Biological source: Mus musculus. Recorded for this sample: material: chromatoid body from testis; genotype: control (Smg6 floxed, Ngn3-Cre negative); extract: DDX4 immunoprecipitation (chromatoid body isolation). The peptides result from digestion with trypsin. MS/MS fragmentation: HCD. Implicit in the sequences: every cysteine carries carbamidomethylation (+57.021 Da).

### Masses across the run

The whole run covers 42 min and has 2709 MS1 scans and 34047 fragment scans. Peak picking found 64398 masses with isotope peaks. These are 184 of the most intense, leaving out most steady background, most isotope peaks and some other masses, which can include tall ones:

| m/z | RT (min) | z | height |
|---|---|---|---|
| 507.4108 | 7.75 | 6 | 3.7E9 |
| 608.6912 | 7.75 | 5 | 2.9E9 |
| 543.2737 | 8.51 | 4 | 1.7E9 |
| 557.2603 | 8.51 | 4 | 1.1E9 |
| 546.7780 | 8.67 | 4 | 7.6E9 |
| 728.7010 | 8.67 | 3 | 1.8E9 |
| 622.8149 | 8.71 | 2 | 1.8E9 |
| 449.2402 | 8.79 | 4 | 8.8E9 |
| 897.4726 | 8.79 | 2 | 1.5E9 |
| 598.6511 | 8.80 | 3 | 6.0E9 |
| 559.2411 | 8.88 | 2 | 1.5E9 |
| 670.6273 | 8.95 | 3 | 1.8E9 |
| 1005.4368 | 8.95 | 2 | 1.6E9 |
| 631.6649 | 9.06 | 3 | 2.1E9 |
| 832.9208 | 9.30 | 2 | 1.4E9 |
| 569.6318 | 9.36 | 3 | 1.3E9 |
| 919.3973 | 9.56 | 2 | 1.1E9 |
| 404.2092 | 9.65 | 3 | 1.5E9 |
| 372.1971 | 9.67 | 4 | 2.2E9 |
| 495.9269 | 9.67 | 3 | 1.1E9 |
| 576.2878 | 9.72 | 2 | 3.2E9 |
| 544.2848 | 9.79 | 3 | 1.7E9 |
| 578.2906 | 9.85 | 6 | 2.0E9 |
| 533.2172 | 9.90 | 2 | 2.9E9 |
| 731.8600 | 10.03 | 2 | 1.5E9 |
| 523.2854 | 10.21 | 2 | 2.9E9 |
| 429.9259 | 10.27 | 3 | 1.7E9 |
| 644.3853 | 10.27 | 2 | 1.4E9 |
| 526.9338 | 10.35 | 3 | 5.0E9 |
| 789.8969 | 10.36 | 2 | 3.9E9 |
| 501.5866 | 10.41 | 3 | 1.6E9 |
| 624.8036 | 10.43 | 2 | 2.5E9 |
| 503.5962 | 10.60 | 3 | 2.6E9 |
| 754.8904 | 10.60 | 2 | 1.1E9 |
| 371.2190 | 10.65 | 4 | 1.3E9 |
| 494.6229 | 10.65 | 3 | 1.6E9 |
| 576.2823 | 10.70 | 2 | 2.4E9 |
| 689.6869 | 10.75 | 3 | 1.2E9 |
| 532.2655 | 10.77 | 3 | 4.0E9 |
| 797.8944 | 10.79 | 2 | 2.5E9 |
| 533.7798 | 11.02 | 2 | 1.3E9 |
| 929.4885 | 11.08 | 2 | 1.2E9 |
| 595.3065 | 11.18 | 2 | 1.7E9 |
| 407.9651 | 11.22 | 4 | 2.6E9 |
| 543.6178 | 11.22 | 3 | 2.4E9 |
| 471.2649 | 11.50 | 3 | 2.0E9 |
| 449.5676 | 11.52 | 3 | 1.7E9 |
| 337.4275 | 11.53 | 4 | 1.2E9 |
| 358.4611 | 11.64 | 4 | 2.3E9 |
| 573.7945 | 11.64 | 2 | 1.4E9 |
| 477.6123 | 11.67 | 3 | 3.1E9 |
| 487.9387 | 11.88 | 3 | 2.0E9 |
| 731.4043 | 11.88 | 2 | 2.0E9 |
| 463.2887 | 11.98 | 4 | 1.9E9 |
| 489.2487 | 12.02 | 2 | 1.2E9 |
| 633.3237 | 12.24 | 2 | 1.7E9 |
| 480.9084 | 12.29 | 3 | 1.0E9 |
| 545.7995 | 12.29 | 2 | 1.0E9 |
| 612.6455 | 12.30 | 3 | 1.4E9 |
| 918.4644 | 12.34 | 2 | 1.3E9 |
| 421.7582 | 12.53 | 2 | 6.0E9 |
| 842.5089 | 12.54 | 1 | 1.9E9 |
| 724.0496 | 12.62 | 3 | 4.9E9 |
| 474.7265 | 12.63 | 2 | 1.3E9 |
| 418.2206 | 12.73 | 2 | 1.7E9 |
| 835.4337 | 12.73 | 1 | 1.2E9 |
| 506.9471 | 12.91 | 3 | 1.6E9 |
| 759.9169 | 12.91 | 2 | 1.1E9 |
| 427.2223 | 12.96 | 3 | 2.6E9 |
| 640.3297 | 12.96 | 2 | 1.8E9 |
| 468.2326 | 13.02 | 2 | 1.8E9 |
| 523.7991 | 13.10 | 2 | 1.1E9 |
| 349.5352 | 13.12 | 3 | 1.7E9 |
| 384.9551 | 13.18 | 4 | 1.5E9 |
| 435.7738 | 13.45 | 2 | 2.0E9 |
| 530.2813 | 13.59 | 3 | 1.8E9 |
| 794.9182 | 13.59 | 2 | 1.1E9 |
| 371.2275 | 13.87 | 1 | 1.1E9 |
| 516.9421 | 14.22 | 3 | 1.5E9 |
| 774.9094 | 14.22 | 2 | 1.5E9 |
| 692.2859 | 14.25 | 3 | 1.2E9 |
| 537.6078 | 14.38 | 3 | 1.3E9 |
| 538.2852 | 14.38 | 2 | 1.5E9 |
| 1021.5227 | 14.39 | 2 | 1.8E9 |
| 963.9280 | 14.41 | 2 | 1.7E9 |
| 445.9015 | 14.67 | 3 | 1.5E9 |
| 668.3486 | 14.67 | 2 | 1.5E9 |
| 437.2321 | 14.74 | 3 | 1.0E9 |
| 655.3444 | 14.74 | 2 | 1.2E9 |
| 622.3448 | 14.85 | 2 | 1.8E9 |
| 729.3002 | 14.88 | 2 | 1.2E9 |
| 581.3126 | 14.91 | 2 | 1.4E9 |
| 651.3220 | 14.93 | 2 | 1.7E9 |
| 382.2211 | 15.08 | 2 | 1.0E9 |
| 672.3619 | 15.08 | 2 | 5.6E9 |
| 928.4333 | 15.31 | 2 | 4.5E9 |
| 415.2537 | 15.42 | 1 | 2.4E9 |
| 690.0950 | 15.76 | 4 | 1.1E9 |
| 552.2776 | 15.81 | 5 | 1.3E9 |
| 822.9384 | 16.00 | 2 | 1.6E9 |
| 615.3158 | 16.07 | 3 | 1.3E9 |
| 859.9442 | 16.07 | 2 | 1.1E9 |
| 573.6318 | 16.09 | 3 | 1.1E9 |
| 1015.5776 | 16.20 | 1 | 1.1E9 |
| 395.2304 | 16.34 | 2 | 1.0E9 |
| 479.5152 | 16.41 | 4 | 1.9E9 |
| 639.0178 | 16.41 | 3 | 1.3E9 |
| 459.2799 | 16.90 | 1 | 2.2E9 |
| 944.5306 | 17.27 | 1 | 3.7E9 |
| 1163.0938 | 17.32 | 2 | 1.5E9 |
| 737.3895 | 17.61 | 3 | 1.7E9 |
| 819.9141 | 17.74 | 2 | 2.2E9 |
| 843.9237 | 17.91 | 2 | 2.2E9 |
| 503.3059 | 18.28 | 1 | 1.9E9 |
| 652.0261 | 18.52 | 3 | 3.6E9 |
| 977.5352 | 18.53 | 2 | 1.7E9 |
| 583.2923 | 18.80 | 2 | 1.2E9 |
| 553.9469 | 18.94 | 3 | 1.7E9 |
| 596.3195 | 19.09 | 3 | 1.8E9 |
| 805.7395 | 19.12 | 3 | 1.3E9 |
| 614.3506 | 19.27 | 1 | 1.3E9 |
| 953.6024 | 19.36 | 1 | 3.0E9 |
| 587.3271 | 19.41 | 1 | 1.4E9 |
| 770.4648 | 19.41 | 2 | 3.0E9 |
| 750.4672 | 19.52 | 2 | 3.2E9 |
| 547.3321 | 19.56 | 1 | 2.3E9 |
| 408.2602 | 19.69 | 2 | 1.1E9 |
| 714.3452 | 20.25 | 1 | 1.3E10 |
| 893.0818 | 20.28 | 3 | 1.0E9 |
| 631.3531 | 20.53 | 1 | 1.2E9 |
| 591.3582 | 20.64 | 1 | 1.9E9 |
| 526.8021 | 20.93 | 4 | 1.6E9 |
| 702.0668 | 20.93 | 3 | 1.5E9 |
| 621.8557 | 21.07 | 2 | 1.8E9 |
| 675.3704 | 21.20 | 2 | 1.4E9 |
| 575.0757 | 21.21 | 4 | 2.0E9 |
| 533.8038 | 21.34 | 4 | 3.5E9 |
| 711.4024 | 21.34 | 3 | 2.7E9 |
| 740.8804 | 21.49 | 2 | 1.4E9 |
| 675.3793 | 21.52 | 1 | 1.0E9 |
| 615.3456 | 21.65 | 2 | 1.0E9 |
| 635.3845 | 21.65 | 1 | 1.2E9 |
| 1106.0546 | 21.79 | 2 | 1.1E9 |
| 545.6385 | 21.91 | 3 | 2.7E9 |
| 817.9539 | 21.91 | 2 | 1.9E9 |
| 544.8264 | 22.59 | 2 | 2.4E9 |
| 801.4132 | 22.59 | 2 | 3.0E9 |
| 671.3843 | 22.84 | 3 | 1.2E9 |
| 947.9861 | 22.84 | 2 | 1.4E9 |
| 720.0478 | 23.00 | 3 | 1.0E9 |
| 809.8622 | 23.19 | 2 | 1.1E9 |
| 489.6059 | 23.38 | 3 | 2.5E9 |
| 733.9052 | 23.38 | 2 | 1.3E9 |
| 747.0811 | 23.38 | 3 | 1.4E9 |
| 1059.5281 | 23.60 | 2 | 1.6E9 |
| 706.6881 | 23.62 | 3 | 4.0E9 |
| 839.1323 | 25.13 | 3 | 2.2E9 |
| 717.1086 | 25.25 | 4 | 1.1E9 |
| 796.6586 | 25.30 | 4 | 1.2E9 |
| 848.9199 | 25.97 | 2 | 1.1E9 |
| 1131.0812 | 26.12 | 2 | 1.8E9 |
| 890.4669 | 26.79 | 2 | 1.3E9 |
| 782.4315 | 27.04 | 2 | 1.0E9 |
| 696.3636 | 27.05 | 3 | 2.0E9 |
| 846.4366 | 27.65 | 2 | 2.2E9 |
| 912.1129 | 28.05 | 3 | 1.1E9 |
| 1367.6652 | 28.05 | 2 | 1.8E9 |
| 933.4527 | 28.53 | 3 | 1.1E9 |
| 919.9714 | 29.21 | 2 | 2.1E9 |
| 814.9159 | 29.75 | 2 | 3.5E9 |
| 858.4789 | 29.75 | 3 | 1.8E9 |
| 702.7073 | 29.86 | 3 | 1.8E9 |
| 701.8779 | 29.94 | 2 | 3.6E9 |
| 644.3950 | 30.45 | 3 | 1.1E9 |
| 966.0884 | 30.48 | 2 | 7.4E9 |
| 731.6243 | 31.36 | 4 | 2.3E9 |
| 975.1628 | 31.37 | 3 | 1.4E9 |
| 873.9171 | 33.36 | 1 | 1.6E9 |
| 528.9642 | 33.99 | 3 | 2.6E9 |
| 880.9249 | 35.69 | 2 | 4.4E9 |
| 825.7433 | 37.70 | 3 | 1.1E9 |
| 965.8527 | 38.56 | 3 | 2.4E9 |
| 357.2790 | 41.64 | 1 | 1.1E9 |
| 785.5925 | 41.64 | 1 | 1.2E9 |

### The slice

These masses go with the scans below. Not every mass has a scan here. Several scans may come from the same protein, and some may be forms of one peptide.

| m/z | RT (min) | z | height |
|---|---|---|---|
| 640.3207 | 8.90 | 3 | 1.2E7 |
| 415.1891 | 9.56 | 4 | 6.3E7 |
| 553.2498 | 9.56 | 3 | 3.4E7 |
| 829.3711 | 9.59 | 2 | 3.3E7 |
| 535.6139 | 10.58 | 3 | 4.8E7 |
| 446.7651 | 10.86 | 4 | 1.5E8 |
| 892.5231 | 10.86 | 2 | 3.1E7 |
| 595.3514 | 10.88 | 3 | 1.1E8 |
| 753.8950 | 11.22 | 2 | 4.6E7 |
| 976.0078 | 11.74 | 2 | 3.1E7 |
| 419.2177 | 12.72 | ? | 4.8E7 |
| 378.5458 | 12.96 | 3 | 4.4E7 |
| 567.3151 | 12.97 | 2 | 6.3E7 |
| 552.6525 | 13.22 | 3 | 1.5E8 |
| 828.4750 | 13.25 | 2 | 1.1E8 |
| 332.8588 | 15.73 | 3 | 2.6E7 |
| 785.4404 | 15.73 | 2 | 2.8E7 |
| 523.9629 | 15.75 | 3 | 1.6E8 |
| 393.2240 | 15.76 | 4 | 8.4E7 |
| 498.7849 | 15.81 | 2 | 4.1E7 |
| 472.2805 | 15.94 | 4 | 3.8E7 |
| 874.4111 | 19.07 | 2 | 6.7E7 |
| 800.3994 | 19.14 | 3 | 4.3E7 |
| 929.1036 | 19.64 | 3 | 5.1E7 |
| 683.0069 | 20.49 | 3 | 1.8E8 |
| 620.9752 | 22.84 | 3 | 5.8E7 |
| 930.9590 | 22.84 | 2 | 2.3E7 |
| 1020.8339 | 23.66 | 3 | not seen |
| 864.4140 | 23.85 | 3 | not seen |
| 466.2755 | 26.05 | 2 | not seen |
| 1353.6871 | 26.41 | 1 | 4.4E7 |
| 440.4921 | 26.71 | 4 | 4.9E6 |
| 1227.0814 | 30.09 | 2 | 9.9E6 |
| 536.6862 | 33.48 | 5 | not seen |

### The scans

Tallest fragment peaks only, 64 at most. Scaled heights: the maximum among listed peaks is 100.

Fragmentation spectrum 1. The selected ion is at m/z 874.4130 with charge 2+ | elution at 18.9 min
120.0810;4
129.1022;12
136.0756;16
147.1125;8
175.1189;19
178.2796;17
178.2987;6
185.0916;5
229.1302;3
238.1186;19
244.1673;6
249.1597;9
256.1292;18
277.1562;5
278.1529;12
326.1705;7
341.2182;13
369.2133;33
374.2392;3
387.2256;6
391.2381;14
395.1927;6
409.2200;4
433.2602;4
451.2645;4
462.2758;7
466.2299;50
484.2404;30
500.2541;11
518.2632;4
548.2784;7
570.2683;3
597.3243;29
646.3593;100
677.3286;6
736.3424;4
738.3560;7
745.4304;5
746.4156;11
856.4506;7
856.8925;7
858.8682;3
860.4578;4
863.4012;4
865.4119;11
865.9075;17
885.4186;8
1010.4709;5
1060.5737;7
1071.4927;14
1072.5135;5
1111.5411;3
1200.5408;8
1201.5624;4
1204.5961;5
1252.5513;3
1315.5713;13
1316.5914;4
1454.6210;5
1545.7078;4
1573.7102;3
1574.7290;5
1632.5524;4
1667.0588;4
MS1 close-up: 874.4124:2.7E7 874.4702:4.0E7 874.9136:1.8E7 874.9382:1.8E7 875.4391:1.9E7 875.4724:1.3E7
Annotation:
- 120.0810: immonium F
- 136.0756: immonium Y
- 175.1189: y1
- 229.1302: y2-NH3
- 249.1597: a2
- 277.1562: b2
- 409.2200: y3
- 433.2602: b3
- 548.2784: b4
- 677.3286: b5
- 736.3424: y11++
- 738.3560: y6
- 863.4012: b6
- 865.4119: precursor-H2O++
- 865.9075: precursor-NH3++
- 885.4186: y7
- 1010.4709: b7
- 1071.4927: y8
- 1200.5408: y9
- 1252.5513: b9
- 1315.5713: y10
- 1454.6210: y11-NH3
- 1545.7078: a12
- 1573.7102: b12
Best candidate: YLRDEWFQNSYAR - 99%
From: Tektin-4 (Tekt4, Q149S1)
Likely also present: AMDQEITVNPQFVQK (2+, m/z 874.44): y1 147.1125, y3 374.2392, y6 746.4156, y7 860.4578, y9 1060.5737

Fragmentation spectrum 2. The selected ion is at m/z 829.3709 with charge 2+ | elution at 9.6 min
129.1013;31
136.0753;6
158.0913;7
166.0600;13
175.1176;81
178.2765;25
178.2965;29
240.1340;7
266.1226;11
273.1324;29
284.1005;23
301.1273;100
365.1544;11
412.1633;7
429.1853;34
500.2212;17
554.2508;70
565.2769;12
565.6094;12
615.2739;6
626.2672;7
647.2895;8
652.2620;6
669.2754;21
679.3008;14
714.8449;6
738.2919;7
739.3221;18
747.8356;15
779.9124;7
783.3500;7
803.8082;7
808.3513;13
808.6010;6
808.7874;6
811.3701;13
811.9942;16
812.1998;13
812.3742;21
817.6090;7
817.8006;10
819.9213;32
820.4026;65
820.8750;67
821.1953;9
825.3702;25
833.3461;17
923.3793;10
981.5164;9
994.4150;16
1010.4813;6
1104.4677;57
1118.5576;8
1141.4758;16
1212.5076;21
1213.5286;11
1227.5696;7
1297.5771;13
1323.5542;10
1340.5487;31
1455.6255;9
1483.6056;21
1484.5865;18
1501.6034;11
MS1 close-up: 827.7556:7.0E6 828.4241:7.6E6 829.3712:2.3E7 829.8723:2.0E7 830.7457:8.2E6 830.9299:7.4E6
Annotation:
- 136.0753: immonium Y
- 158.0913: y1-NH3
- 175.1176: y1
- 266.1226: internal HQ
- 273.1324: a2
- 301.1273: b2
- 412.1633: b3-NH3
- 429.1853: b3
- 500.2212: b4
- 554.2508: y4
- 615.2739: y10++
- 647.2895: b5
- 652.2620: y5-NH3
- 669.2754: y5
- 679.3008: y11++
- 739.3221: y12-NH3++
- 747.8356: y12++
- 808.3513: y6-NH3
- 825.3702: y6
- 833.3461: b7
- 923.3793: y7-NH3
- 994.4150: y8-NH3
- 1104.4677: b9
- 1141.4758: y9-NH3
- 1212.5076: y10-NH3
- 1340.5487: y11-NH3
- 1483.6056: b12
Best candidate: YHQAFADRDYSER - 99%
From: Tektin-4 (Tekt4, Q149S1)

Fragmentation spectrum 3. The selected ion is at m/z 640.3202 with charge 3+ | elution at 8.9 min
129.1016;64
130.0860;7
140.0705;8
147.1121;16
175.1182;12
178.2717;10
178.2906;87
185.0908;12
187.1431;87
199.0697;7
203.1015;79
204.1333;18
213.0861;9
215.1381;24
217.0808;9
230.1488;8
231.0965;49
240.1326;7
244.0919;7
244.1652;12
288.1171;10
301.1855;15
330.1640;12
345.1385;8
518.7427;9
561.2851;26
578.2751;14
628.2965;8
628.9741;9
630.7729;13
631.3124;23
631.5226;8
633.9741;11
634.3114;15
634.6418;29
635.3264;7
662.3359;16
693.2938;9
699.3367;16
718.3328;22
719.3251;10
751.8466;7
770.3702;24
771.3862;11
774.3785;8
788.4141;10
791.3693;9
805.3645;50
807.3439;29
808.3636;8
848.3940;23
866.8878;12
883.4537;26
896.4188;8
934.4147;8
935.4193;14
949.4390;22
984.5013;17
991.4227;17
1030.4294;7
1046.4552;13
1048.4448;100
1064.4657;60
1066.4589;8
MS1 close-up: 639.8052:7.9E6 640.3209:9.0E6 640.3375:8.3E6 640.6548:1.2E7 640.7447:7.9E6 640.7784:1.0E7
Annotation:
- 129.1016: y1-H2O
- 130.0860: y1-NH3
- 147.1121: y1
- 204.1333: y2
- 518.7427: y10++
- 578.2751: y6
- 634.3114: precursor-H2O+++
- 634.6418: precursor-NH3+++
- 662.3359: b12-H2O++
- 693.2938: y7
- 699.3367: b6
- 770.3702: b7
- 807.3439: y8
- 883.4537: b8
- 935.4193: y9
- 984.5013: b9
Best candidate: LNRDAEALTKNDGSTEGK - 99%
From: Cleavage and polyadenylation specificity factor subunit 1 (Cpsf1, Q9EPU4)

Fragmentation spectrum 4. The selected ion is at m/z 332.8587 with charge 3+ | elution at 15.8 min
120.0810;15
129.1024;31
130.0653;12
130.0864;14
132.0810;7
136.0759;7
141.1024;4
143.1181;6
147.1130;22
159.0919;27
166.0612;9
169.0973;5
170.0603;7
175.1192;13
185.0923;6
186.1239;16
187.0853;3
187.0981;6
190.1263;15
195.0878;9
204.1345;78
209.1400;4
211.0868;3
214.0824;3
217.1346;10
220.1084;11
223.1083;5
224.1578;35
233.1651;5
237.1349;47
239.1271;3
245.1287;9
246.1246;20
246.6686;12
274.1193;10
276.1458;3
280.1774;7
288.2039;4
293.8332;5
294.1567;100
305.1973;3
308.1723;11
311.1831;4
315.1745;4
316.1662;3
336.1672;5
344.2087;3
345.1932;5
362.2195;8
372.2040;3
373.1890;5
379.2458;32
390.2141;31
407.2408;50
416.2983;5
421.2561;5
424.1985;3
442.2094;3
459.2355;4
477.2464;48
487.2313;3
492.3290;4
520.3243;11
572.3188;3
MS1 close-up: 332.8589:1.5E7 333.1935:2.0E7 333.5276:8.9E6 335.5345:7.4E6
Annotation:
- 129.1024: y1-H2O
- 130.0864: y1-NH3
- 147.1130: y1
- 159.0919: immonium W
- 186.1239: y2-H2O
- 187.0981: y3-NH3++
- 195.0878: internal HG
- 204.1345: y2
- 209.1400: a2
- 237.1349: b2
- 239.1271: y4++
- 246.1246: internal SW-CO
- 274.1193: internal SW
- 276.1458: b3-H2O
- 294.1567: b3
- 308.1723: internal HGI
- 372.2040: y7-NH3++
- 373.1890: y3-NH3
- 379.2458: a4
- 390.2141: y3
- 407.2408: b4
- 421.2561: internal HGIL
- 459.2355: y4-H2O
- 477.2464: y4
- 492.3290: a5
- 520.3243: b5
- 572.3188: y5-H2O
Best candidate: VHGILSWGK - 99%
From: 1700074P13Rik protein (Prss59, Q9D9G7)

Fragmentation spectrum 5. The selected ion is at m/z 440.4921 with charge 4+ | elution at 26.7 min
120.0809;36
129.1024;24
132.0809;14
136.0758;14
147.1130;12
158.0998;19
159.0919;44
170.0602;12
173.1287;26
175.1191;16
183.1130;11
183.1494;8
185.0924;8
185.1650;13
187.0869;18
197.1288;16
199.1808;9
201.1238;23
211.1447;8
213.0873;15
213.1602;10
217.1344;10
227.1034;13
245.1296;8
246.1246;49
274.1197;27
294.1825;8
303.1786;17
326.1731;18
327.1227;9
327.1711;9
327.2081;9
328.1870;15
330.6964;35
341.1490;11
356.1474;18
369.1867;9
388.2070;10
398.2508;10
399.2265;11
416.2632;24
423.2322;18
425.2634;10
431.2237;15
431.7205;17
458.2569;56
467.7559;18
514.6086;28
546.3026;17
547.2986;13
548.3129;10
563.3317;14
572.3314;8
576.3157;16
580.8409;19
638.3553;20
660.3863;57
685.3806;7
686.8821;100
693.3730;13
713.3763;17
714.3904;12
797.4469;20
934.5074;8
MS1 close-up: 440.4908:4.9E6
Annotation:
- 120.0809: immonium F
- 159.0919: immonium W
- 173.1287: a2
- 175.1191: y1
- 183.1130: b2-H2O
- 185.0924: internal PD-CO
- 201.1238: b2
- 213.0873: internal PD
- 217.1344: internal PF-CO
- 245.1296: internal PF
- 246.1246: internal SW-CO
- 274.1197: internal SW
- 303.1786: y3
- 326.1731: internal PDL
- 330.6964: y6++
- 398.2508: y4-H2O
- 399.2265: y7++
- 416.2632: y4
- 458.2569: y12+++
- 467.7559: y8++
- 546.3026: y5-NH3
- 563.3317: y5
- 572.3314: y10-NH3++
- 576.3157: internal PDLLH
- 580.8409: y10++
- 638.3553: y11++
- 660.3863: y6
- 686.8821: y12++
- 713.3763: internal PDLLHH
- 797.4469: y7
- 934.5074: y8
Best candidate: LSWPDLLHHPFIAGR - 99%
From: Serine/threonine-protein kinase 36 (Stk36, Q69ZM6)

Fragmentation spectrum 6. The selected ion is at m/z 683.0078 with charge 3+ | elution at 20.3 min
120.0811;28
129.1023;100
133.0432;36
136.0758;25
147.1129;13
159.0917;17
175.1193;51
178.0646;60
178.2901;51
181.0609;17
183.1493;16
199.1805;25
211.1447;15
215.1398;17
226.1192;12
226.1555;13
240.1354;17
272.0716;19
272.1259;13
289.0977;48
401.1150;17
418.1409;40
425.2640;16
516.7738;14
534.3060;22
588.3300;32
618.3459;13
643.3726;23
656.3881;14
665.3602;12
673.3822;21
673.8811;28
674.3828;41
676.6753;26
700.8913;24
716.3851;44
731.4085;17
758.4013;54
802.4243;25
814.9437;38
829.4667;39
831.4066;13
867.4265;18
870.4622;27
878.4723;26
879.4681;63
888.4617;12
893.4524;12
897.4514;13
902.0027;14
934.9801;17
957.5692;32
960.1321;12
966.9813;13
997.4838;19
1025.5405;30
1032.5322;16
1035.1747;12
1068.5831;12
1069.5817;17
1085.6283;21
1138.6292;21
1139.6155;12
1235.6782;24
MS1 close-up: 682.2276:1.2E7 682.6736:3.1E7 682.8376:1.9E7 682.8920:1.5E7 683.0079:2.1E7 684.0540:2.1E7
Annotation:
- 133.0432: a1
- 136.0758: immonium Y
- 175.1193: y1
- 272.0716: b2-NH3
- 289.0977: b2
- 401.1150: b3-NH3
- 418.1409: b3
- 425.2640: y3
- 588.3300: y4
- 643.3726: y10++
- 676.6753: precursor-H2O+++
- 700.8913: y11++
- 716.3851: y5
- 758.4013: y12++
- 814.9437: y13++
- 829.4667: y6
- 870.4622: y14-H2O++
- 879.4681: y14++
- 934.9801: y15-NH3++
- 957.5692: y7
- 1085.6283: y8
Best candidate: CQELDDSLQKLQYHLR as its M+1 isotope - 99%
From: Tektin-4 (Tekt4, Q149S1)

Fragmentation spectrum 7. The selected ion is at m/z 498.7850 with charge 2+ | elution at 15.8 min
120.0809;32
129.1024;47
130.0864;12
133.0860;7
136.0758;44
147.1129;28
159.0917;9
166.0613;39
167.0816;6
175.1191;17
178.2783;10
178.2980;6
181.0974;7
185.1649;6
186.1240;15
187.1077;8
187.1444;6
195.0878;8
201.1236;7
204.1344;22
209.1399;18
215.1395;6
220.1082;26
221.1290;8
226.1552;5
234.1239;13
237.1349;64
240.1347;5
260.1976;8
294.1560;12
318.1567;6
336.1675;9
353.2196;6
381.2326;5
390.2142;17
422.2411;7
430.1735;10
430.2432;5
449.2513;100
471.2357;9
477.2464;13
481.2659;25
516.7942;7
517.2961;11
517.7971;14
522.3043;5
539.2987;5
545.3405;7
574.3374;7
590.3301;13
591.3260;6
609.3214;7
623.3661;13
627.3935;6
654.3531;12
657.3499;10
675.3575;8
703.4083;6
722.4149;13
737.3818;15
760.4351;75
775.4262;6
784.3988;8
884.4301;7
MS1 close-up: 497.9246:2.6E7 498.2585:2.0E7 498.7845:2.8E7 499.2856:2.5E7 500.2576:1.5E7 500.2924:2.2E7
Same neutral mass as scan 4, in a different charge state and at about the same time. Shared peaks include scan 4's b2, b3, y1, y2, y3 and y4.
Annotation:
- 129.1024: y1-H2O
- 130.0864: y1-NH3
- 147.1129: y1
- 159.0917: immonium W
- 186.1240: y2-H2O
- 187.1077: y2-NH3
- 195.0878: internal HG
- 201.1236: internal LS
- 204.1344: y2
- 209.1399: a2
- 237.1349: b2
- 294.1560: b3
- 390.2142: y3
- 449.2513: y8++
- 477.2464: y4
- 590.3301: y5
- 703.4083: y6
- 760.4351: y7
- 775.4262: b7-H2O
Best candidate: VHGILSWGK - 99%
From: 1700074P13Rik protein (Prss59, Q9D9G7)

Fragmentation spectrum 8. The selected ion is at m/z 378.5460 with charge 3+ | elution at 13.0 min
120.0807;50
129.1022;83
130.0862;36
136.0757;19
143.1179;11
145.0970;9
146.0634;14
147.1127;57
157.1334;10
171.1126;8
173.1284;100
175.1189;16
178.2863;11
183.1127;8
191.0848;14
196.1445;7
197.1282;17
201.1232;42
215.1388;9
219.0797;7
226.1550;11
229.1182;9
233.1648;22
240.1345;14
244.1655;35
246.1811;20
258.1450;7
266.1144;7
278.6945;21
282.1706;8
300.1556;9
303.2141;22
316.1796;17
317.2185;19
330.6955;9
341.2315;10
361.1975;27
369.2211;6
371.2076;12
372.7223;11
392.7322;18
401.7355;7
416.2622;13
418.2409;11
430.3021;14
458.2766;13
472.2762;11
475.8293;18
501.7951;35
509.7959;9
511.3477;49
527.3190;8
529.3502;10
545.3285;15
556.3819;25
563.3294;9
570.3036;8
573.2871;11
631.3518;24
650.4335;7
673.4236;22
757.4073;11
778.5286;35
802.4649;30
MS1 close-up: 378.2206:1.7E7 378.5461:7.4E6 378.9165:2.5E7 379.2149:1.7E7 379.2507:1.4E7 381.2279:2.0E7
Annotation:
- 129.1022: y1-H2O
- 130.0862: y1-NH3
- 147.1127: y1
- 191.0848: a2
- 219.0797: b2
- 246.1811: y2
- 300.1556: internal DIA
- 317.2185: y3
- 392.7322: y7-H2O++
- 401.7355: y7++
- 430.3021: y4
- 458.2766: y8++
- 501.7951: y9++
- 527.3190: y5-H2O
- 545.3285: y5
- 673.4236: y6
- 802.4649: y7
Best candidate: MSLEKDIAVK - 99%
From: Tektin-4 (Tekt4, Q149S1)

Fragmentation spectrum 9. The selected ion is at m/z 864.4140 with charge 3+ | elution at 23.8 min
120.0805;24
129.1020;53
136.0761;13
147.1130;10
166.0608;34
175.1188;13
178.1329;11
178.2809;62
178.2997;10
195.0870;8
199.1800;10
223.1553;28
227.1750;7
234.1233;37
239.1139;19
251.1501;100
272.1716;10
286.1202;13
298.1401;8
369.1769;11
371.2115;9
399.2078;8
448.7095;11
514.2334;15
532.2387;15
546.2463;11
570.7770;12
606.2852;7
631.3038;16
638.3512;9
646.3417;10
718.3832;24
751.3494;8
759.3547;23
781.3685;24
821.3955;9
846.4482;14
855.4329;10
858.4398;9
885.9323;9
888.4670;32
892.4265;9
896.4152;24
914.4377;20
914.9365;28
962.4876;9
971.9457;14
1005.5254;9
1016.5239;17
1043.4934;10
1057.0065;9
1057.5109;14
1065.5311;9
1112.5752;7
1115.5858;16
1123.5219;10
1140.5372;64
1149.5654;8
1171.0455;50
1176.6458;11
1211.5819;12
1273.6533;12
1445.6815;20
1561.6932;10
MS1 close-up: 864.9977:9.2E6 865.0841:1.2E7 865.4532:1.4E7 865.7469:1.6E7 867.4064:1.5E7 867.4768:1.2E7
Annotation:
- 120.0805: immonium F
- 175.1188: y1
- 223.1553: a2
- 251.1501: b2
- 272.1716: y2
- 286.1202: internal PMG
- 399.2078: internal PMGI
- 448.7095: y7++
- 514.2334: internal PMGID
- 546.2463: y4
- 570.7770: y9++
- 606.2852: y10++
- 631.3038: internal PIDSFA
- 759.3547: y6
- 821.3955: b8
- 885.9323: y15++
- 896.4152: y7
- 914.4377: y16++
- 914.9365: y16++ isotope
- 971.9457: y17++
- 1043.4934: y8
- 1057.0065: y19++
- 1057.5109: y19++ isotope
- 1123.5219: y9-NH3
- 1140.5372: y9
- 1171.0455: y21++
- 1211.5819: y10
- 1445.6815: y12
Best candidate: LHPMGIDGPIDSFAPFHNVNCPR - 99%
From: Cleavage and polyadenylation specificity factor subunit 1 (Cpsf1, Q9EPU4)

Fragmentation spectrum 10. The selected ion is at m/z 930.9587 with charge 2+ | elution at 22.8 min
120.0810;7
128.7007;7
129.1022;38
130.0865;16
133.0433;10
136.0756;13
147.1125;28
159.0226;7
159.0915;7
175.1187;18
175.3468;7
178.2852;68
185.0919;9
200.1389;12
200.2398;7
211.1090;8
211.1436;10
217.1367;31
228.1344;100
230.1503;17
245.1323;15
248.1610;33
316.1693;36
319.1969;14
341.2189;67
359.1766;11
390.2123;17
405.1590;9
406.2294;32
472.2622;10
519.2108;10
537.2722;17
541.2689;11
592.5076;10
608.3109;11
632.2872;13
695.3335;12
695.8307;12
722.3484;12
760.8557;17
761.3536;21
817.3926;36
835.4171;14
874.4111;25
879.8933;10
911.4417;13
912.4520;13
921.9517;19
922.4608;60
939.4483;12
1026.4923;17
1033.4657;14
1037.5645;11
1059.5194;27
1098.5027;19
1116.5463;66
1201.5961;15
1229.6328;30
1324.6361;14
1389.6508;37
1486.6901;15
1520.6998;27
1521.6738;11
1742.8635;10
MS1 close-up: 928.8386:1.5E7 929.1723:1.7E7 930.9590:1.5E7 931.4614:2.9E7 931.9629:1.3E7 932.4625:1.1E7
Annotation:
- 129.1022: y1-H2O
- 130.0865: y1-NH3
- 133.0433: immonium C(cam)
- 147.1125: y1
- 200.1389: a2
- 211.1090: b2-NH3
- 217.1367: internal IM-CO
- 228.1344: b2
- 230.1503: y2-H2O
- 245.1323: internal IM
- 248.1610: y2
- 319.1969: y3
- 341.2189: b3
- 359.1766: internal NIM
- 405.1590: internal IMC
- 406.2294: y4
- 472.2622: b4
- 537.2722: y5
- 608.3109: y6
- 632.2872: b5
- 695.3335: y13++
- 695.8307: y13++ isotope
- 722.3484: y7
- 760.8557: y14++
- 761.3536: y14++ isotope
- 817.3926: y15++
- 874.4111: y16++
- 921.9517: precursor-H2O++
- 922.4608: y9
- 939.4483: b8
- 1026.4923: b9
- 1059.5194: y10
- 1116.5463: y11
- 1229.6328: y12
- 1324.6361: b12
- 1389.6508: y13
- 1520.6998: y14
Best candidate: INIMCIGHSLNAMSATK - 99%
From: 1700074P13Rik protein (Prss59, Q9D9G7)

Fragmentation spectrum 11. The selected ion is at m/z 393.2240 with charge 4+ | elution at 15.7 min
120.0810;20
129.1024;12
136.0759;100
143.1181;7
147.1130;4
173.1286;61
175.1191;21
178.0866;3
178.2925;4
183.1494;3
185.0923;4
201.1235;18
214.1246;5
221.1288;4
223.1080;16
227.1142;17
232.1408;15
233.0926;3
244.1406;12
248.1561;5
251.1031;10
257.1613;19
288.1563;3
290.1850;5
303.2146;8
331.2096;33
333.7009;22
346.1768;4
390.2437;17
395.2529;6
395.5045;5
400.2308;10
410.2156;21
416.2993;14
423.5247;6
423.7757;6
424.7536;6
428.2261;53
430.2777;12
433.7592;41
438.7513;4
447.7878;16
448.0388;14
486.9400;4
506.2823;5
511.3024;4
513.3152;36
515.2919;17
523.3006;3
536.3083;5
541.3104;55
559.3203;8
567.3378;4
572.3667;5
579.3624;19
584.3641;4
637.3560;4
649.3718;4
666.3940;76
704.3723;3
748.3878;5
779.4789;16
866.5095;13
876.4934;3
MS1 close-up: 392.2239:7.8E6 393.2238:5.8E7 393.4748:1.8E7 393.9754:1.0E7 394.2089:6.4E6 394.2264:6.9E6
Annotation:
- 136.0759: immonium Y
- 173.1286: internal SL-CO
- 175.1191: y1
- 185.0923: internal PS
- 201.1235: internal SL
- 223.1080: internal YS-CO
- 227.1142: b2-NH3
- 233.0926: internal YS-H2O
- 244.1406: b2
- 251.1031: internal YS
- 288.1563: internal SLS
- 290.1850: y4++
- 303.2146: y2
- 333.7009: y5++
- 390.2437: y6++
- 400.2308: a4
- 410.2156: b4-H2O
- 416.2993: y3
- 424.7536: y7-H2O++
- 428.2261: b4
- 433.7592: y7++
- 506.2823: y8-H2O++
- 513.3152: a5
- 515.2919: y8++
- 523.3006: b5-H2O
- 541.3104: b5
- 579.3624: y4
- 649.3718: y5-NH3
- 666.3940: y5
- 704.3723: b6
- 779.4789: y6
- 866.5095: y7
Best candidate: SRPSLYSLSYIKR - 99%
From: Ornithine decarboxylase antizyme 3 (Oaz3, Q9R109)

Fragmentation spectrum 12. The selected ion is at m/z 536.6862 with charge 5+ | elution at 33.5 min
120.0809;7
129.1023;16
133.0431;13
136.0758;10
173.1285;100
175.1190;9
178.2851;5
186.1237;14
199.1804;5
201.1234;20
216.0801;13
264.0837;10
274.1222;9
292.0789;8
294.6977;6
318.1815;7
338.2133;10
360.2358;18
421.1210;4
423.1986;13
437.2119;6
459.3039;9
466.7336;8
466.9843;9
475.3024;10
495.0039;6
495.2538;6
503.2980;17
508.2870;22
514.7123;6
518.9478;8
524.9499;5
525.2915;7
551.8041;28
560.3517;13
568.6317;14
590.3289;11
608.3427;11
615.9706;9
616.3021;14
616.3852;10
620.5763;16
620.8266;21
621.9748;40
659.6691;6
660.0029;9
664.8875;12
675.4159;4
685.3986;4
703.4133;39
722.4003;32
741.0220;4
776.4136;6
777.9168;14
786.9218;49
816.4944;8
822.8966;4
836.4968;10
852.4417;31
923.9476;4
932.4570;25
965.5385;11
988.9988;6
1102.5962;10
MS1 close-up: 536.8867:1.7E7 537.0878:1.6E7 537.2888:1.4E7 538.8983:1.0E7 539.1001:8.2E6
Annotation:
- 120.0809: immonium F
- 133.0431: immonium C(cam)
- 136.0758: immonium Y
- 173.1285: a2
- 175.1190: y1
- 186.1237: internal GK
- 201.1234: b2
- 264.0837: internal CM-CO
- 274.1222: internal IC
- 292.0789: internal CM
- 318.1815: internal FGI
- 360.2358: y3
- 421.1210: internal CME
- 459.3039: y4
- 524.9499: y13+++
- 551.8041: y9++
- 560.3517: y5
- 568.6317: y14+++
- 590.3289: b6
- 608.3427: y10++
- 621.9748: y15+++
- 659.6691: y16+++
- 660.0029: y16+++ isotope
- 664.8875: y11++
- 675.4159: a7
- 685.3986: b7-H2O
- 703.4133: b7
- 722.4003: y12++
- 777.9168: y13-H2O++
- 786.9218: y13++
- 816.4944: b8
- 836.4968: y7
- 852.4417: y14++
- 923.9476: y15-NH3++
- 932.4570: y15++
- 965.5385: y8
- 988.9988: y16++
- 1102.5962: y9
Best candidate: SLGKFGIICMEDLIHEIYTVGKR - 99%
From: Large ribosomal subunit protein uL30 (Rpl7, P14148)

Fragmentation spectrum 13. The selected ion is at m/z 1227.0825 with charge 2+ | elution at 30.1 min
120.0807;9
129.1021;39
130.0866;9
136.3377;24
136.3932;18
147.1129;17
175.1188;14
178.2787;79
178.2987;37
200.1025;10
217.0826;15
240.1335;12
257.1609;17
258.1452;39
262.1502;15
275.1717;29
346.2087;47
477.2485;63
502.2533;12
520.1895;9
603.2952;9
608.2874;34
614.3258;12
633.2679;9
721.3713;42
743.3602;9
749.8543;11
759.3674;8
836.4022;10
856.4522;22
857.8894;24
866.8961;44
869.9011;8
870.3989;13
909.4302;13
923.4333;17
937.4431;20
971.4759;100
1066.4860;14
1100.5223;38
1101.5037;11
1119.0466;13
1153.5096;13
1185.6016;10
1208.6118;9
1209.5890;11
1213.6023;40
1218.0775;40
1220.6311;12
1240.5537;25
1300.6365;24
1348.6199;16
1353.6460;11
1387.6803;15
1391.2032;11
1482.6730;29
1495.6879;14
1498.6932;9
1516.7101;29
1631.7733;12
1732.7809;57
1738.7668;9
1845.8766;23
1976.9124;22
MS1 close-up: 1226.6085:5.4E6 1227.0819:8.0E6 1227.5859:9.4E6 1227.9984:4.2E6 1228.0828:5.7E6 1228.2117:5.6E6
Annotation:
- 129.1021: y1-H2O
- 130.0866: y1-NH3
- 147.1129: y1
- 200.1025: internal AQ
- 217.0826: b2
- 257.1609: y2-H2O
- 258.1452: y2-NH3
- 275.1717: y2
- 346.2087: y3
- 477.2485: y4
- 608.2874: y5
- 614.3258: b5
- 721.3713: y6
- 743.3602: b6
- 749.8543: b13-H2O++
- 836.4022: y7
- 856.4522: b7
- 857.8894: b15-H2O++
- 866.8961: b15++
- 923.4333: b16++
- 937.4431: y8
- 971.4759: b8
- 1066.4860: y9
- 1100.5223: b9
- 1119.0466: y19++
- 1153.5096: y10
- 1213.6023: b10
- 1218.0775: precursor-H2O++
- 1240.5537: y11
- 1300.6365: b11
- 1353.6460: y12
- 1387.6803: b12
- 1482.6730: y13
- 1498.6932: b13-H2O
- 1516.7101: b13
- 1732.7809: b15
- 1845.8766: b16
- 1976.9124: b17
Best candidate: SELQREIDELSSETDLMMAQK - 99%
From: Tektin-4 (Tekt4, Q149S1)

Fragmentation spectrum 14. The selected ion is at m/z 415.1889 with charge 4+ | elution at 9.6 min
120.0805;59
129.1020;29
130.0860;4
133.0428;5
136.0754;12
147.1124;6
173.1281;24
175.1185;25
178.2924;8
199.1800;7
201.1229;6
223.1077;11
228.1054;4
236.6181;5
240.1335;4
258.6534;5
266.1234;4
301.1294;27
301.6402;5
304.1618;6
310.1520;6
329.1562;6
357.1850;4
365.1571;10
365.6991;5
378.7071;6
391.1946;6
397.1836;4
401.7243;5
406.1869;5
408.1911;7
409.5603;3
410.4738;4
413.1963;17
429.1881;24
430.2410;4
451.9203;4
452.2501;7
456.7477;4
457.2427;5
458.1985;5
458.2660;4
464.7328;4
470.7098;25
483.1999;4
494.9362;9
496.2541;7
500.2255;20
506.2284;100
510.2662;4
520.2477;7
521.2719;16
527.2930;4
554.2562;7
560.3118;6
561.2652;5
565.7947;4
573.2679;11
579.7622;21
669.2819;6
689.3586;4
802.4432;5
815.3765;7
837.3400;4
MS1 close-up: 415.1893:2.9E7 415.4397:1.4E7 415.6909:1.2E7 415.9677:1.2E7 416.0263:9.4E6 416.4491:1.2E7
Same neutral mass as scan 2, in a different charge state and at about the same time. The peaks in common include scan 2's b2, b3, b4, y1, y4 and y5.
Annotation:
- 120.0805: immonium F
- 136.0754: immonium Y
- 175.1185: y1
- 266.1234: internal HQ
- 301.1294: b2
- 304.1618: y2
- 391.1946: y3
- 413.1963: y6++
- 429.1881: b3
- 458.1985: internal ADRD
- 470.7098: y7++
- 483.1999: b4-NH3
- 500.2255: b4
- 506.2284: y8++
- 554.2562: y4
- 579.7622: y9++
- 669.2819: y5
Best candidate: YHQAFADRDYSER - 99%
From: Tektin-4 (Tekt4, Q149S1)

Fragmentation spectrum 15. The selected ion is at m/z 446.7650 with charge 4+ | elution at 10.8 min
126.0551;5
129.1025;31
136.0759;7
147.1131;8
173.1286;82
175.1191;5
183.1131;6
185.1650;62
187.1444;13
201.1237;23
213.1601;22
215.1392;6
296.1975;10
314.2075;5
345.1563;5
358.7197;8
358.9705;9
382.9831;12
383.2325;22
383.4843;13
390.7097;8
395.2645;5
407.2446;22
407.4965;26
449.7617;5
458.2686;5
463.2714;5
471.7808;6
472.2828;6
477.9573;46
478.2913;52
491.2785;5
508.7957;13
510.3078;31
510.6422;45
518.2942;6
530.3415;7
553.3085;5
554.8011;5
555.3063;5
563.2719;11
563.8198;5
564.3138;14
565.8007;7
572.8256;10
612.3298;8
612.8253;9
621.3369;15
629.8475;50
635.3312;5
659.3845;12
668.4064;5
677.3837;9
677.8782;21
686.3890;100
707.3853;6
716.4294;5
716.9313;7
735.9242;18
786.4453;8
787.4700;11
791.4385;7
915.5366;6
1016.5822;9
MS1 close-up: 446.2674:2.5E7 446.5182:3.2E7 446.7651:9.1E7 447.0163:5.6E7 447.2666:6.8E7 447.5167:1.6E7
Annotation:
- 129.1025: y1-H2O
- 147.1131: y1
- 173.1286: internal TV-CO
- 183.1131: internal TV-H2O
- 185.1650: a2
- 187.1444: internal LT-CO
- 201.1237: internal TV
- 213.1601: b2
- 215.1392: internal LT
- 296.1975: b3-H2O
- 314.2075: b3
- 395.2645: b4-H2O
- 449.7617: y7-NH3++
- 458.2686: y7++
- 508.7957: y8++
- 530.3415: y4
- 563.8198: y9-H2O++
- 564.3138: y9-NH3++
- 572.8256: y9++
- 621.3369: y10-NH3++
- 629.8475: y10++
- 659.3845: y5
- 677.3837: y11-H2O++
- 677.8782: y11-NH3++
- 686.3890: y11++
- 735.9242: y12++
- 786.4453: y13++
- 915.5366: y7
- 1016.5822: y8
Best candidate: VLTVINQTQKENLRK - 99%
From: Large ribosomal subunit protein uL29 (Rpl35, Q6ZWV7)

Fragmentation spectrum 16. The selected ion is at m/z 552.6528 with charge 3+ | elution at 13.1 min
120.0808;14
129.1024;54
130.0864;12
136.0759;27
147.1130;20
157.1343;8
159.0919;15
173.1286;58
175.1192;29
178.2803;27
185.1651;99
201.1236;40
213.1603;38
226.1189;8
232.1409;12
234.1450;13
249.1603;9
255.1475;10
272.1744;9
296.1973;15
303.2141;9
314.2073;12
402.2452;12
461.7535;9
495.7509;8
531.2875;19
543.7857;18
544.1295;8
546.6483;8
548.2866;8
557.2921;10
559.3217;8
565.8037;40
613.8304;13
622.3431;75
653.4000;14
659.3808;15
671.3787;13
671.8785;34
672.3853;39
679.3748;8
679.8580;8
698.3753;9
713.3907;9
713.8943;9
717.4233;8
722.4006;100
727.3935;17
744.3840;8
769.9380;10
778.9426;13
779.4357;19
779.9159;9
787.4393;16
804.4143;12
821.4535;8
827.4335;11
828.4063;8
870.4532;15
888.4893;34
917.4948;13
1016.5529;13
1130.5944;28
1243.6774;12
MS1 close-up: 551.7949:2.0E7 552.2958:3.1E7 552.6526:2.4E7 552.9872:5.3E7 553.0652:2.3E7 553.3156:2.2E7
Compared with scan 15, the neutral mass is about 128.09 Da lighter. Shared peaks include scan 15's b2 and b3. Shifted by that mass, divided by the ion's charge: scan 15's y4 to 402.2452 (y3 here), y5 to 531.2875 (y4 here), y7 to 787.4393 (y6 here), y8 to 888.4893 (y7 here), y10++ to 565.8037 (y9++ here).
Annotation:
- 173.1286: internal TV-CO
- 175.1192: y1
- 185.1651: a2
- 201.1236: internal TV
- 213.1603: b2
- 296.1973: b3-H2O
- 314.2073: b3
- 402.2452: y3
- 531.2875: y4
- 546.6483: precursor-H2O+++
- 557.2921: y9-NH3++
- 565.8037: y9++
- 613.8304: y10-NH3++
- 622.3431: y10++
- 659.3808: y5
- 671.8785: y11++
- 672.3853: y11++ isotope
- 713.3907: y12-H2O++
- 713.8943: y12-NH3++
- 722.4006: y12++
- 769.9380: y13-H2O++
- 778.9426: y13++
- 787.4393: y6
- 888.4893: y7
- 1016.5529: y8
- 1130.5944: y9
- 1243.6774: y10
Best candidate: VLTVINQTQKENLR - 99%
From: Large ribosomal subunit protein uL29 (Rpl35, Q6ZWV7)

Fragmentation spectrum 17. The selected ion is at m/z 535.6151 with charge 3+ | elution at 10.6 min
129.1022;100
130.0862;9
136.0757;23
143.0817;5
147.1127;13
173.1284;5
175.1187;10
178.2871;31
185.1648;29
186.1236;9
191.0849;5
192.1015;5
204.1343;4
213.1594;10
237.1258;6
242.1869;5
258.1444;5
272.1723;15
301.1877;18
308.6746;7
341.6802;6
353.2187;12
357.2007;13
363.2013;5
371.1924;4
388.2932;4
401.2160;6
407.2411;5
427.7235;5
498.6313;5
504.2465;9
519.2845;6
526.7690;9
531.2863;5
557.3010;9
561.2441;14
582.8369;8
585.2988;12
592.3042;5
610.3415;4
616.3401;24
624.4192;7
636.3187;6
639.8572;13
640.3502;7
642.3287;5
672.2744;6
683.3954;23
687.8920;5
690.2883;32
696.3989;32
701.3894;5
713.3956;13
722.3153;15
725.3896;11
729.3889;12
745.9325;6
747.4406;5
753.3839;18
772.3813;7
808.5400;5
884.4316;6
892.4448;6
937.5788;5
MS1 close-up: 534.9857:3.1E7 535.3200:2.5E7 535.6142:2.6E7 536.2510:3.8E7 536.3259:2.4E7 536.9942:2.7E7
Annotation:
- 136.0757: immonium Y
- 175.1187: y1
- 237.1258: a2
- 308.6746: y6++
- 357.2007: y7++
- 504.2465: b4-H2O
- 519.2845: y5
- 616.3401: y6
- 713.3956: y7
- 892.4448: b7
Best candidate: YTEKLQEPPASSVR - 90%
From: Cleavage and polyadenylation specificity factor subunit 1 (Cpsf1, Q9EPU4)
Likely also present: LKGSGNLEAIHVIKK (3+, m/z 536.33): y1 147.1127, b2 242.1869, y3 388.2932, b6 557.3010, y5 624.4192, y7 808.5400, y8 937.5788

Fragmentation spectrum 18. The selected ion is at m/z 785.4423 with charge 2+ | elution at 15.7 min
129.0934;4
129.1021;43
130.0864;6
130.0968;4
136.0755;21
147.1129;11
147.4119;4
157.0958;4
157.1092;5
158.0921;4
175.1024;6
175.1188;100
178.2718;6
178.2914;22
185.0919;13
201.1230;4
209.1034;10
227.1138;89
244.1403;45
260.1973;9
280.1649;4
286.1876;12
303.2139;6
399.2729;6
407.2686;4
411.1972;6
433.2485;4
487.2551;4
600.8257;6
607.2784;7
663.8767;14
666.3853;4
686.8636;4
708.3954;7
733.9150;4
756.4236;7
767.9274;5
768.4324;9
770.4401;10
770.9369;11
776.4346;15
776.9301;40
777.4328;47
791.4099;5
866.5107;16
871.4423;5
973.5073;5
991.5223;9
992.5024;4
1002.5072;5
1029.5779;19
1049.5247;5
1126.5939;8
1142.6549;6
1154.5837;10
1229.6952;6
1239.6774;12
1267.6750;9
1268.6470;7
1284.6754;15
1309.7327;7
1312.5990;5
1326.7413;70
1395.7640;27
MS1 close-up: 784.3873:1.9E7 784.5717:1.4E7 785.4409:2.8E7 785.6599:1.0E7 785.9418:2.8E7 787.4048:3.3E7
The same neutral mass as scan 11, in a different charge state and at about the same time. Recurring here: that scan's b2, y1, y2 and y7.
Annotation:
- 136.0755: immonium Y
- 157.0958: internal PS-CO
- 157.1092: y1-H2O
- 158.0921: y1-NH3
- 175.1188: y1
- 185.0919: internal PS
- 201.1230: internal SL
- 227.1138: b2-NH3
- 244.1403: b2
- 286.1876: y2-NH3
- 303.2139: y2
- 399.2729: y3-NH3
- 411.1972: b4-NH3
- 487.2551: b9-H2O++
- 663.8767: y11++
- 776.4346: precursor-H2O++
- 776.9301: precursor-NH3++
- 777.4328: precursor-NH3++ isotope
- 791.4099: b7
- 866.5107: y7
- 973.5073: b9-H2O
- 991.5223: b9
- 1029.5779: y8
- 1126.5939: a10
- 1142.6549: y9
- 1154.5837: b10
- 1229.6952: y10
- 1239.6774: a11
- 1267.6750: b11
- 1326.7413: y11
- 1395.7640: b12
Best candidate: SRPSLYSLSYIKR - 99%
From: Ornithine decarboxylase antizyme 3 (Oaz3, Q9R109)

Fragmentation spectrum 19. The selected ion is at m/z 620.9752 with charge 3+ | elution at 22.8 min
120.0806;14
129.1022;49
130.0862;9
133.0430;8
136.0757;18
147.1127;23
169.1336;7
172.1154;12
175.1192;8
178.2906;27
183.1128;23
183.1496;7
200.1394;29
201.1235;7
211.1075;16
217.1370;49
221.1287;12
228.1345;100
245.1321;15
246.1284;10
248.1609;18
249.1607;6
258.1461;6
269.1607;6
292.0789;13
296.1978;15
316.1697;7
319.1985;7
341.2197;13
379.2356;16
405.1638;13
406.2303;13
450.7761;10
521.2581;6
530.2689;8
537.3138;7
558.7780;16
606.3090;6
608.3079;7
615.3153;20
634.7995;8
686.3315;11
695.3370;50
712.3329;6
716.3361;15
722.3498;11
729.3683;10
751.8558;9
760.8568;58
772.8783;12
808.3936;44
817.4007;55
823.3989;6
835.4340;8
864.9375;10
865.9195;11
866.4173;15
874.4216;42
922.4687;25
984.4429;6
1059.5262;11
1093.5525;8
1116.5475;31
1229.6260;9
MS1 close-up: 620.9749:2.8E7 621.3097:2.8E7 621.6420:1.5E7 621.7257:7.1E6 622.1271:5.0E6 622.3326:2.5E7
The same neutral mass as scan 10, in a different charge state and at about the same time. Recurring here: scan 10's y9, y10, y11, y12, y13++, y14++, y15++ and y16++.
Annotation:
- 129.1022: y1-H2O
- 130.0862: y1-NH3
- 133.0430: immonium C(cam)
- 147.1127: y1
- 183.1128: internal SL-H2O
- 200.1394: a2
- 201.1235: internal SL
- 211.1075: b2-NH3
- 217.1370: internal IM-CO
- 228.1345: b2
- 245.1321: internal IM
- 248.1609: y2
- 292.0789: internal MC
- 319.1985: y3
- 341.2197: b3
- 405.1638: internal IMC
- 406.2303: y4
- 521.2581: y10-H2O++
- 530.2689: y10++
- 558.7780: y11++
- 606.3090: y12-H2O++
- 608.3079: y6
- 615.3153: y12++
- 686.3315: y13-H2O++
- 695.3370: y13++
- 722.3498: y7
- 751.8558: y14-H2O++
- 760.8568: y14++
- 808.3936: y15-H2O++
- 817.4007: y15++
- 835.4340: y8
- 874.4216: y16++
- 922.4687: y9
- 1059.5262: y10
- 1116.5475: y11
- 1229.6260: y12
Best candidate: INIMCIGHSLNAMSATK - 99%
From: 1700074P13Rik protein (Prss59, Q9D9G7)

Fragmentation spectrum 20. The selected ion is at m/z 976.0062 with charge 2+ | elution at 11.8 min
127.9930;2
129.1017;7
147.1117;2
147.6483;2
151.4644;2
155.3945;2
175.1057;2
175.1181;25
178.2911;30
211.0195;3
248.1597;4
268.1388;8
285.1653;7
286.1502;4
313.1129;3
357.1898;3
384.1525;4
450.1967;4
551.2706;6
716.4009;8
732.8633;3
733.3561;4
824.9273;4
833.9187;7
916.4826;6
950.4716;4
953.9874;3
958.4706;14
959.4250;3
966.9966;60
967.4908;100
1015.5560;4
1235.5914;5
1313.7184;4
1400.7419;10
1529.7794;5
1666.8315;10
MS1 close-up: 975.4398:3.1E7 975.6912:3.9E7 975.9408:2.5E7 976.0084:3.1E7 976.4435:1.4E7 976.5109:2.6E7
Annotation:
- 175.1181: y1
- 268.1388: b2-NH3
- 285.1653: b2
- 286.1502: y2-NH3
- 357.1898: y3-NH3
- 551.2706: b4
- 716.4009: y7
- 732.8633: b14++
- 824.9273: b16++
- 833.9187: y16++
- 916.4826: y9
- 966.9966: precursor-H2O++
- 967.4908: precursor-NH3++
- 1015.5560: y10
- 1235.5914: b11
- 1313.7184: y13
- 1400.7419: y14
- 1529.7794: y15
- 1666.8315: y16
Best candidate: QRHESGQLVAETGALAQR - 99%
From: Tektin-4 (Tekt4, Q149S1)

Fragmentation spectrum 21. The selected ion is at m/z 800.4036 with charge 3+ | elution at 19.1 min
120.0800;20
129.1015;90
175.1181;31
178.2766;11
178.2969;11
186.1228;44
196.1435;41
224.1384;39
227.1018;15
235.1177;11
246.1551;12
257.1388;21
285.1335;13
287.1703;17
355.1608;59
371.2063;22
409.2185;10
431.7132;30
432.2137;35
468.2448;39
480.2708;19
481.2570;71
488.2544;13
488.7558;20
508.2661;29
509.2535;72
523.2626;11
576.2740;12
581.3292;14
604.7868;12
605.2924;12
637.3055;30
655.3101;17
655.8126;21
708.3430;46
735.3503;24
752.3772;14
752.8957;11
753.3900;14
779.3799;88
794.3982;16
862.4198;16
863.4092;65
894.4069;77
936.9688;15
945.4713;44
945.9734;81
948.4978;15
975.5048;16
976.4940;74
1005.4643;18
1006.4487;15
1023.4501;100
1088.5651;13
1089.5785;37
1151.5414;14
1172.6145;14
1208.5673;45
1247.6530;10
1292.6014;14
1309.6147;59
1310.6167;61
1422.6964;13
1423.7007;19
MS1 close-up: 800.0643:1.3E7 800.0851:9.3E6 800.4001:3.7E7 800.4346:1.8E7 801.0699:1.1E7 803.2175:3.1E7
Annotation:
- 129.1015: y1-H2O
- 355.1608: b3-H2O
- 432.2137: y7++
- 488.7558: y8++
- 523.2626: b8++
- 794.3982: precursor-H2O+++
- 863.4092: y7
- 945.4713: b16-NH3++
- 945.9734: b16-NH3++ isotope
- 976.4940: y8
- 1423.7007: b11
Best candidate: KEDM[Oxidation]LQQRQLHLEGALCWK - 45%; or KEDM[Oxidation]LQQRQHLLEGALCWK - 10%; or something else - 45%
From: Rho guanine nucleotide exchange factor 18 (Arhgef18, Q6P9R4), if the peptide is right

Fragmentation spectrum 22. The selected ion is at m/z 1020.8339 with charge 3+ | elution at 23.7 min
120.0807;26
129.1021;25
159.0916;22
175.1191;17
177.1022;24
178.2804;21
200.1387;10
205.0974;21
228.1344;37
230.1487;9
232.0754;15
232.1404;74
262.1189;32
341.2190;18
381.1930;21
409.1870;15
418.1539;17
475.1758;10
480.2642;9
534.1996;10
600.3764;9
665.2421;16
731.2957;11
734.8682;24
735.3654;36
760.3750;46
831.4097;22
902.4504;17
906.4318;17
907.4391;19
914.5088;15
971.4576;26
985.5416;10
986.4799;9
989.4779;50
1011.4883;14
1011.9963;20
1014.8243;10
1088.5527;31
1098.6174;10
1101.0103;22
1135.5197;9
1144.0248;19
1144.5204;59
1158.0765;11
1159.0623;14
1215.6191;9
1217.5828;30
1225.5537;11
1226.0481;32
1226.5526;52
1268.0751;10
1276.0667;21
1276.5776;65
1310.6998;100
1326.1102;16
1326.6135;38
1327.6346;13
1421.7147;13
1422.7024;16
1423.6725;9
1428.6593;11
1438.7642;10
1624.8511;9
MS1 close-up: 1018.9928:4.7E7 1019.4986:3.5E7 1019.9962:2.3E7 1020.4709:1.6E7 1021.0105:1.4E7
Annotation:
- 175.1191: y1
- 200.1387: a2
- 228.1344: b2
- 232.1404: y2
- 341.2190: b3
- 760.3750: y7
- 831.4097: y8
- 902.4504: y9
- 986.4799: b18++
- 989.4779: y10
- 1014.8243: precursor-NH3+++
- 1088.5527: y11
- 1158.0765: y23++
- 1217.5828: y12
Best candidate: INIMCIGHSLNAMSATKEVSAAPAICSGR as its M+1 isotope - 90%
From: 1700074P13Rik protein (Prss59, Q9D9G7)

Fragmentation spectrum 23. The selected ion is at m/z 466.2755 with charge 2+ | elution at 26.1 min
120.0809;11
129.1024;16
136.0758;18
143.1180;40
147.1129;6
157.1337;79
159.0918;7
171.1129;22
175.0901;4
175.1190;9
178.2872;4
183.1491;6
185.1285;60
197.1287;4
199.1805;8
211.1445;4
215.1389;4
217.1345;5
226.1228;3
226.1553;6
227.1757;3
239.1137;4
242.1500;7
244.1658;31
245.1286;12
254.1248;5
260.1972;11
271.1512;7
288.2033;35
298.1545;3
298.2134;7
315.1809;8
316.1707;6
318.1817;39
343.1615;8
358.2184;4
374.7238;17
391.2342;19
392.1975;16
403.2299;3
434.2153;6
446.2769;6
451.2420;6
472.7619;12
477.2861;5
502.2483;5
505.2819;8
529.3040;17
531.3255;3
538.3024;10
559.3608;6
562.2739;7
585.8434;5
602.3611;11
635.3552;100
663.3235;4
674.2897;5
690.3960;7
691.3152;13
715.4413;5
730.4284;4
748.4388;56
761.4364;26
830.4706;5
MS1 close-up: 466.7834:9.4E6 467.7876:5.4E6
Annotation:
- 143.1180: a2
- 159.0918: immonium W
- 171.1129: b2
- 242.1500: b3
- 260.1972: y2
- 446.2769: y3
- 559.3608: y4
- 690.3960: y5
- 761.4364: y6
Best candidate: AVAMLWKL - 90%
From: Succinate dehydrogenase [ubiquinone] cytochrome b small subunit, mitochondrial (Sdhd, Q9CXV1)

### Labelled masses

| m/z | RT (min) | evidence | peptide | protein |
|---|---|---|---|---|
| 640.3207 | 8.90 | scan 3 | LNRDAEALTKNDGSTEGK | Cpsf1 |
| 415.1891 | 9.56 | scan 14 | YHQAFADRDYSER | Tekt4 |
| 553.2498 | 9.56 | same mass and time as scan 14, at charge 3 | YHQAFADRDYSER | Tekt4 |
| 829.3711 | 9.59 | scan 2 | YHQAFADRDYSER | Tekt4 |
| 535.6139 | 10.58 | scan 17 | YTEKLQEPPASSVR | Cpsf1 |
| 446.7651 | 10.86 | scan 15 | VLTVINQTQKENLRK | Rpl35 |
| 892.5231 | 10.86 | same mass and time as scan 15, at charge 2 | VLTVINQTQKENLRK | Rpl35 |
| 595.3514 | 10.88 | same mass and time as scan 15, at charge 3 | VLTVINQTQKENLRK | Rpl35 |
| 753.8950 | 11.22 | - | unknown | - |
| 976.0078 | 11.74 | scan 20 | QRHESGQLVAETGALAQR | Tekt4 |
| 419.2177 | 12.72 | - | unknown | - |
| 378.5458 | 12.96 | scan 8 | MSLEKDIAVK | Tekt4 |
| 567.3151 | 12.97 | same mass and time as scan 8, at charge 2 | MSLEKDIAVK | Tekt4 |
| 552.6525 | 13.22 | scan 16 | VLTVINQTQKENLR | Rpl35 |
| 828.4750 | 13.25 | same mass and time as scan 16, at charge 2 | VLTVINQTQKENLR | Rpl35 |
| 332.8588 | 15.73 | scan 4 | VHGILSWGK | Prss59 |
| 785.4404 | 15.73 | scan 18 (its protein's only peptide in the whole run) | SRPSLYSLSYIKR | Oaz3 (rests on one peptide) |
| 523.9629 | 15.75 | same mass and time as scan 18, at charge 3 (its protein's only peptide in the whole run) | SRPSLYSLSYIKR | Oaz3 (rests on one peptide) |
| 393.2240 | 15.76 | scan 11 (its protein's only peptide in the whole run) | SRPSLYSLSYIKR | Oaz3 (rests on one peptide) |
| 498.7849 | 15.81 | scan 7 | VHGILSWGK | Prss59 |
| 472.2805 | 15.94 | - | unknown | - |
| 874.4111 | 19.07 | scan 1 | YLRDEWFQNSYAR | Tekt4 |
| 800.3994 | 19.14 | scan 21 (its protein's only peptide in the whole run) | KEDM[Oxidation]LQQRQLHLEGALCWK (only a guess) | Arhgef18, if the peptide is right (rests on one peptide) |
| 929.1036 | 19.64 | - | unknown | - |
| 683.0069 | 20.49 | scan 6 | CQELDDSLQKLQYHLR as its M+1 isotope | Tekt4 |
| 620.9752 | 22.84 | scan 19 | INIMCIGHSLNAMSATK | Prss59 |
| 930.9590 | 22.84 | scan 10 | INIMCIGHSLNAMSATK | Prss59 |
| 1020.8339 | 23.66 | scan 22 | INIMCIGHSLNAMSATKEVSAAPAICSGR as its M+1 isotope | Prss59 |
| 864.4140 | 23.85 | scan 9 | LHPMGIDGPIDSFAPFHNVNCPR | Cpsf1 |
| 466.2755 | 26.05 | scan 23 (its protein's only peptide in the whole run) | AVAMLWKL | Sdhd (rests on one peptide) |
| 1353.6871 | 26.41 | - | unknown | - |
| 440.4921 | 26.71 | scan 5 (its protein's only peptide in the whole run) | LSWPDLLHHPFIAGR | Stk36 (rests on one peptide) |
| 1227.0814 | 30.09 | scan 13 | SELQREIDELSSETDLMMAQK | Tekt4 |
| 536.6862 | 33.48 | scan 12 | SLGKFGIICMEDLIHEIYTVGKR | Rpl7 |

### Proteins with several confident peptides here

- Scans 1, 2, 6, 8, 13, 14 and 20: 6 peptides of Tektin-4 (Tekt4, Q149S1). These scans cover residues 51-94, 115-135, 308-323 and 410-419 of its 447 residues.
- Scans 3, 9 and 17: 3 peptides of Cleavage and polyadenylation specificity factor subunit 1 (Cpsf1, Q9EPU4). These scans cover residues 43-60, 396-409 and 961-983 of its 1441 residues.
- Scans 4, 7, 10, 19 and 22: 3 peptides of 1700074P13Rik protein (Prss59, Q9D9G7). These scans cover residues 186-223 of its 251 residues.
- Scans 15 and 16: 2 peptides of Large ribosomal subunit protein uL29 (Rpl35, Q6ZWV7). These scans cover residues 57-71 of its 123 residues.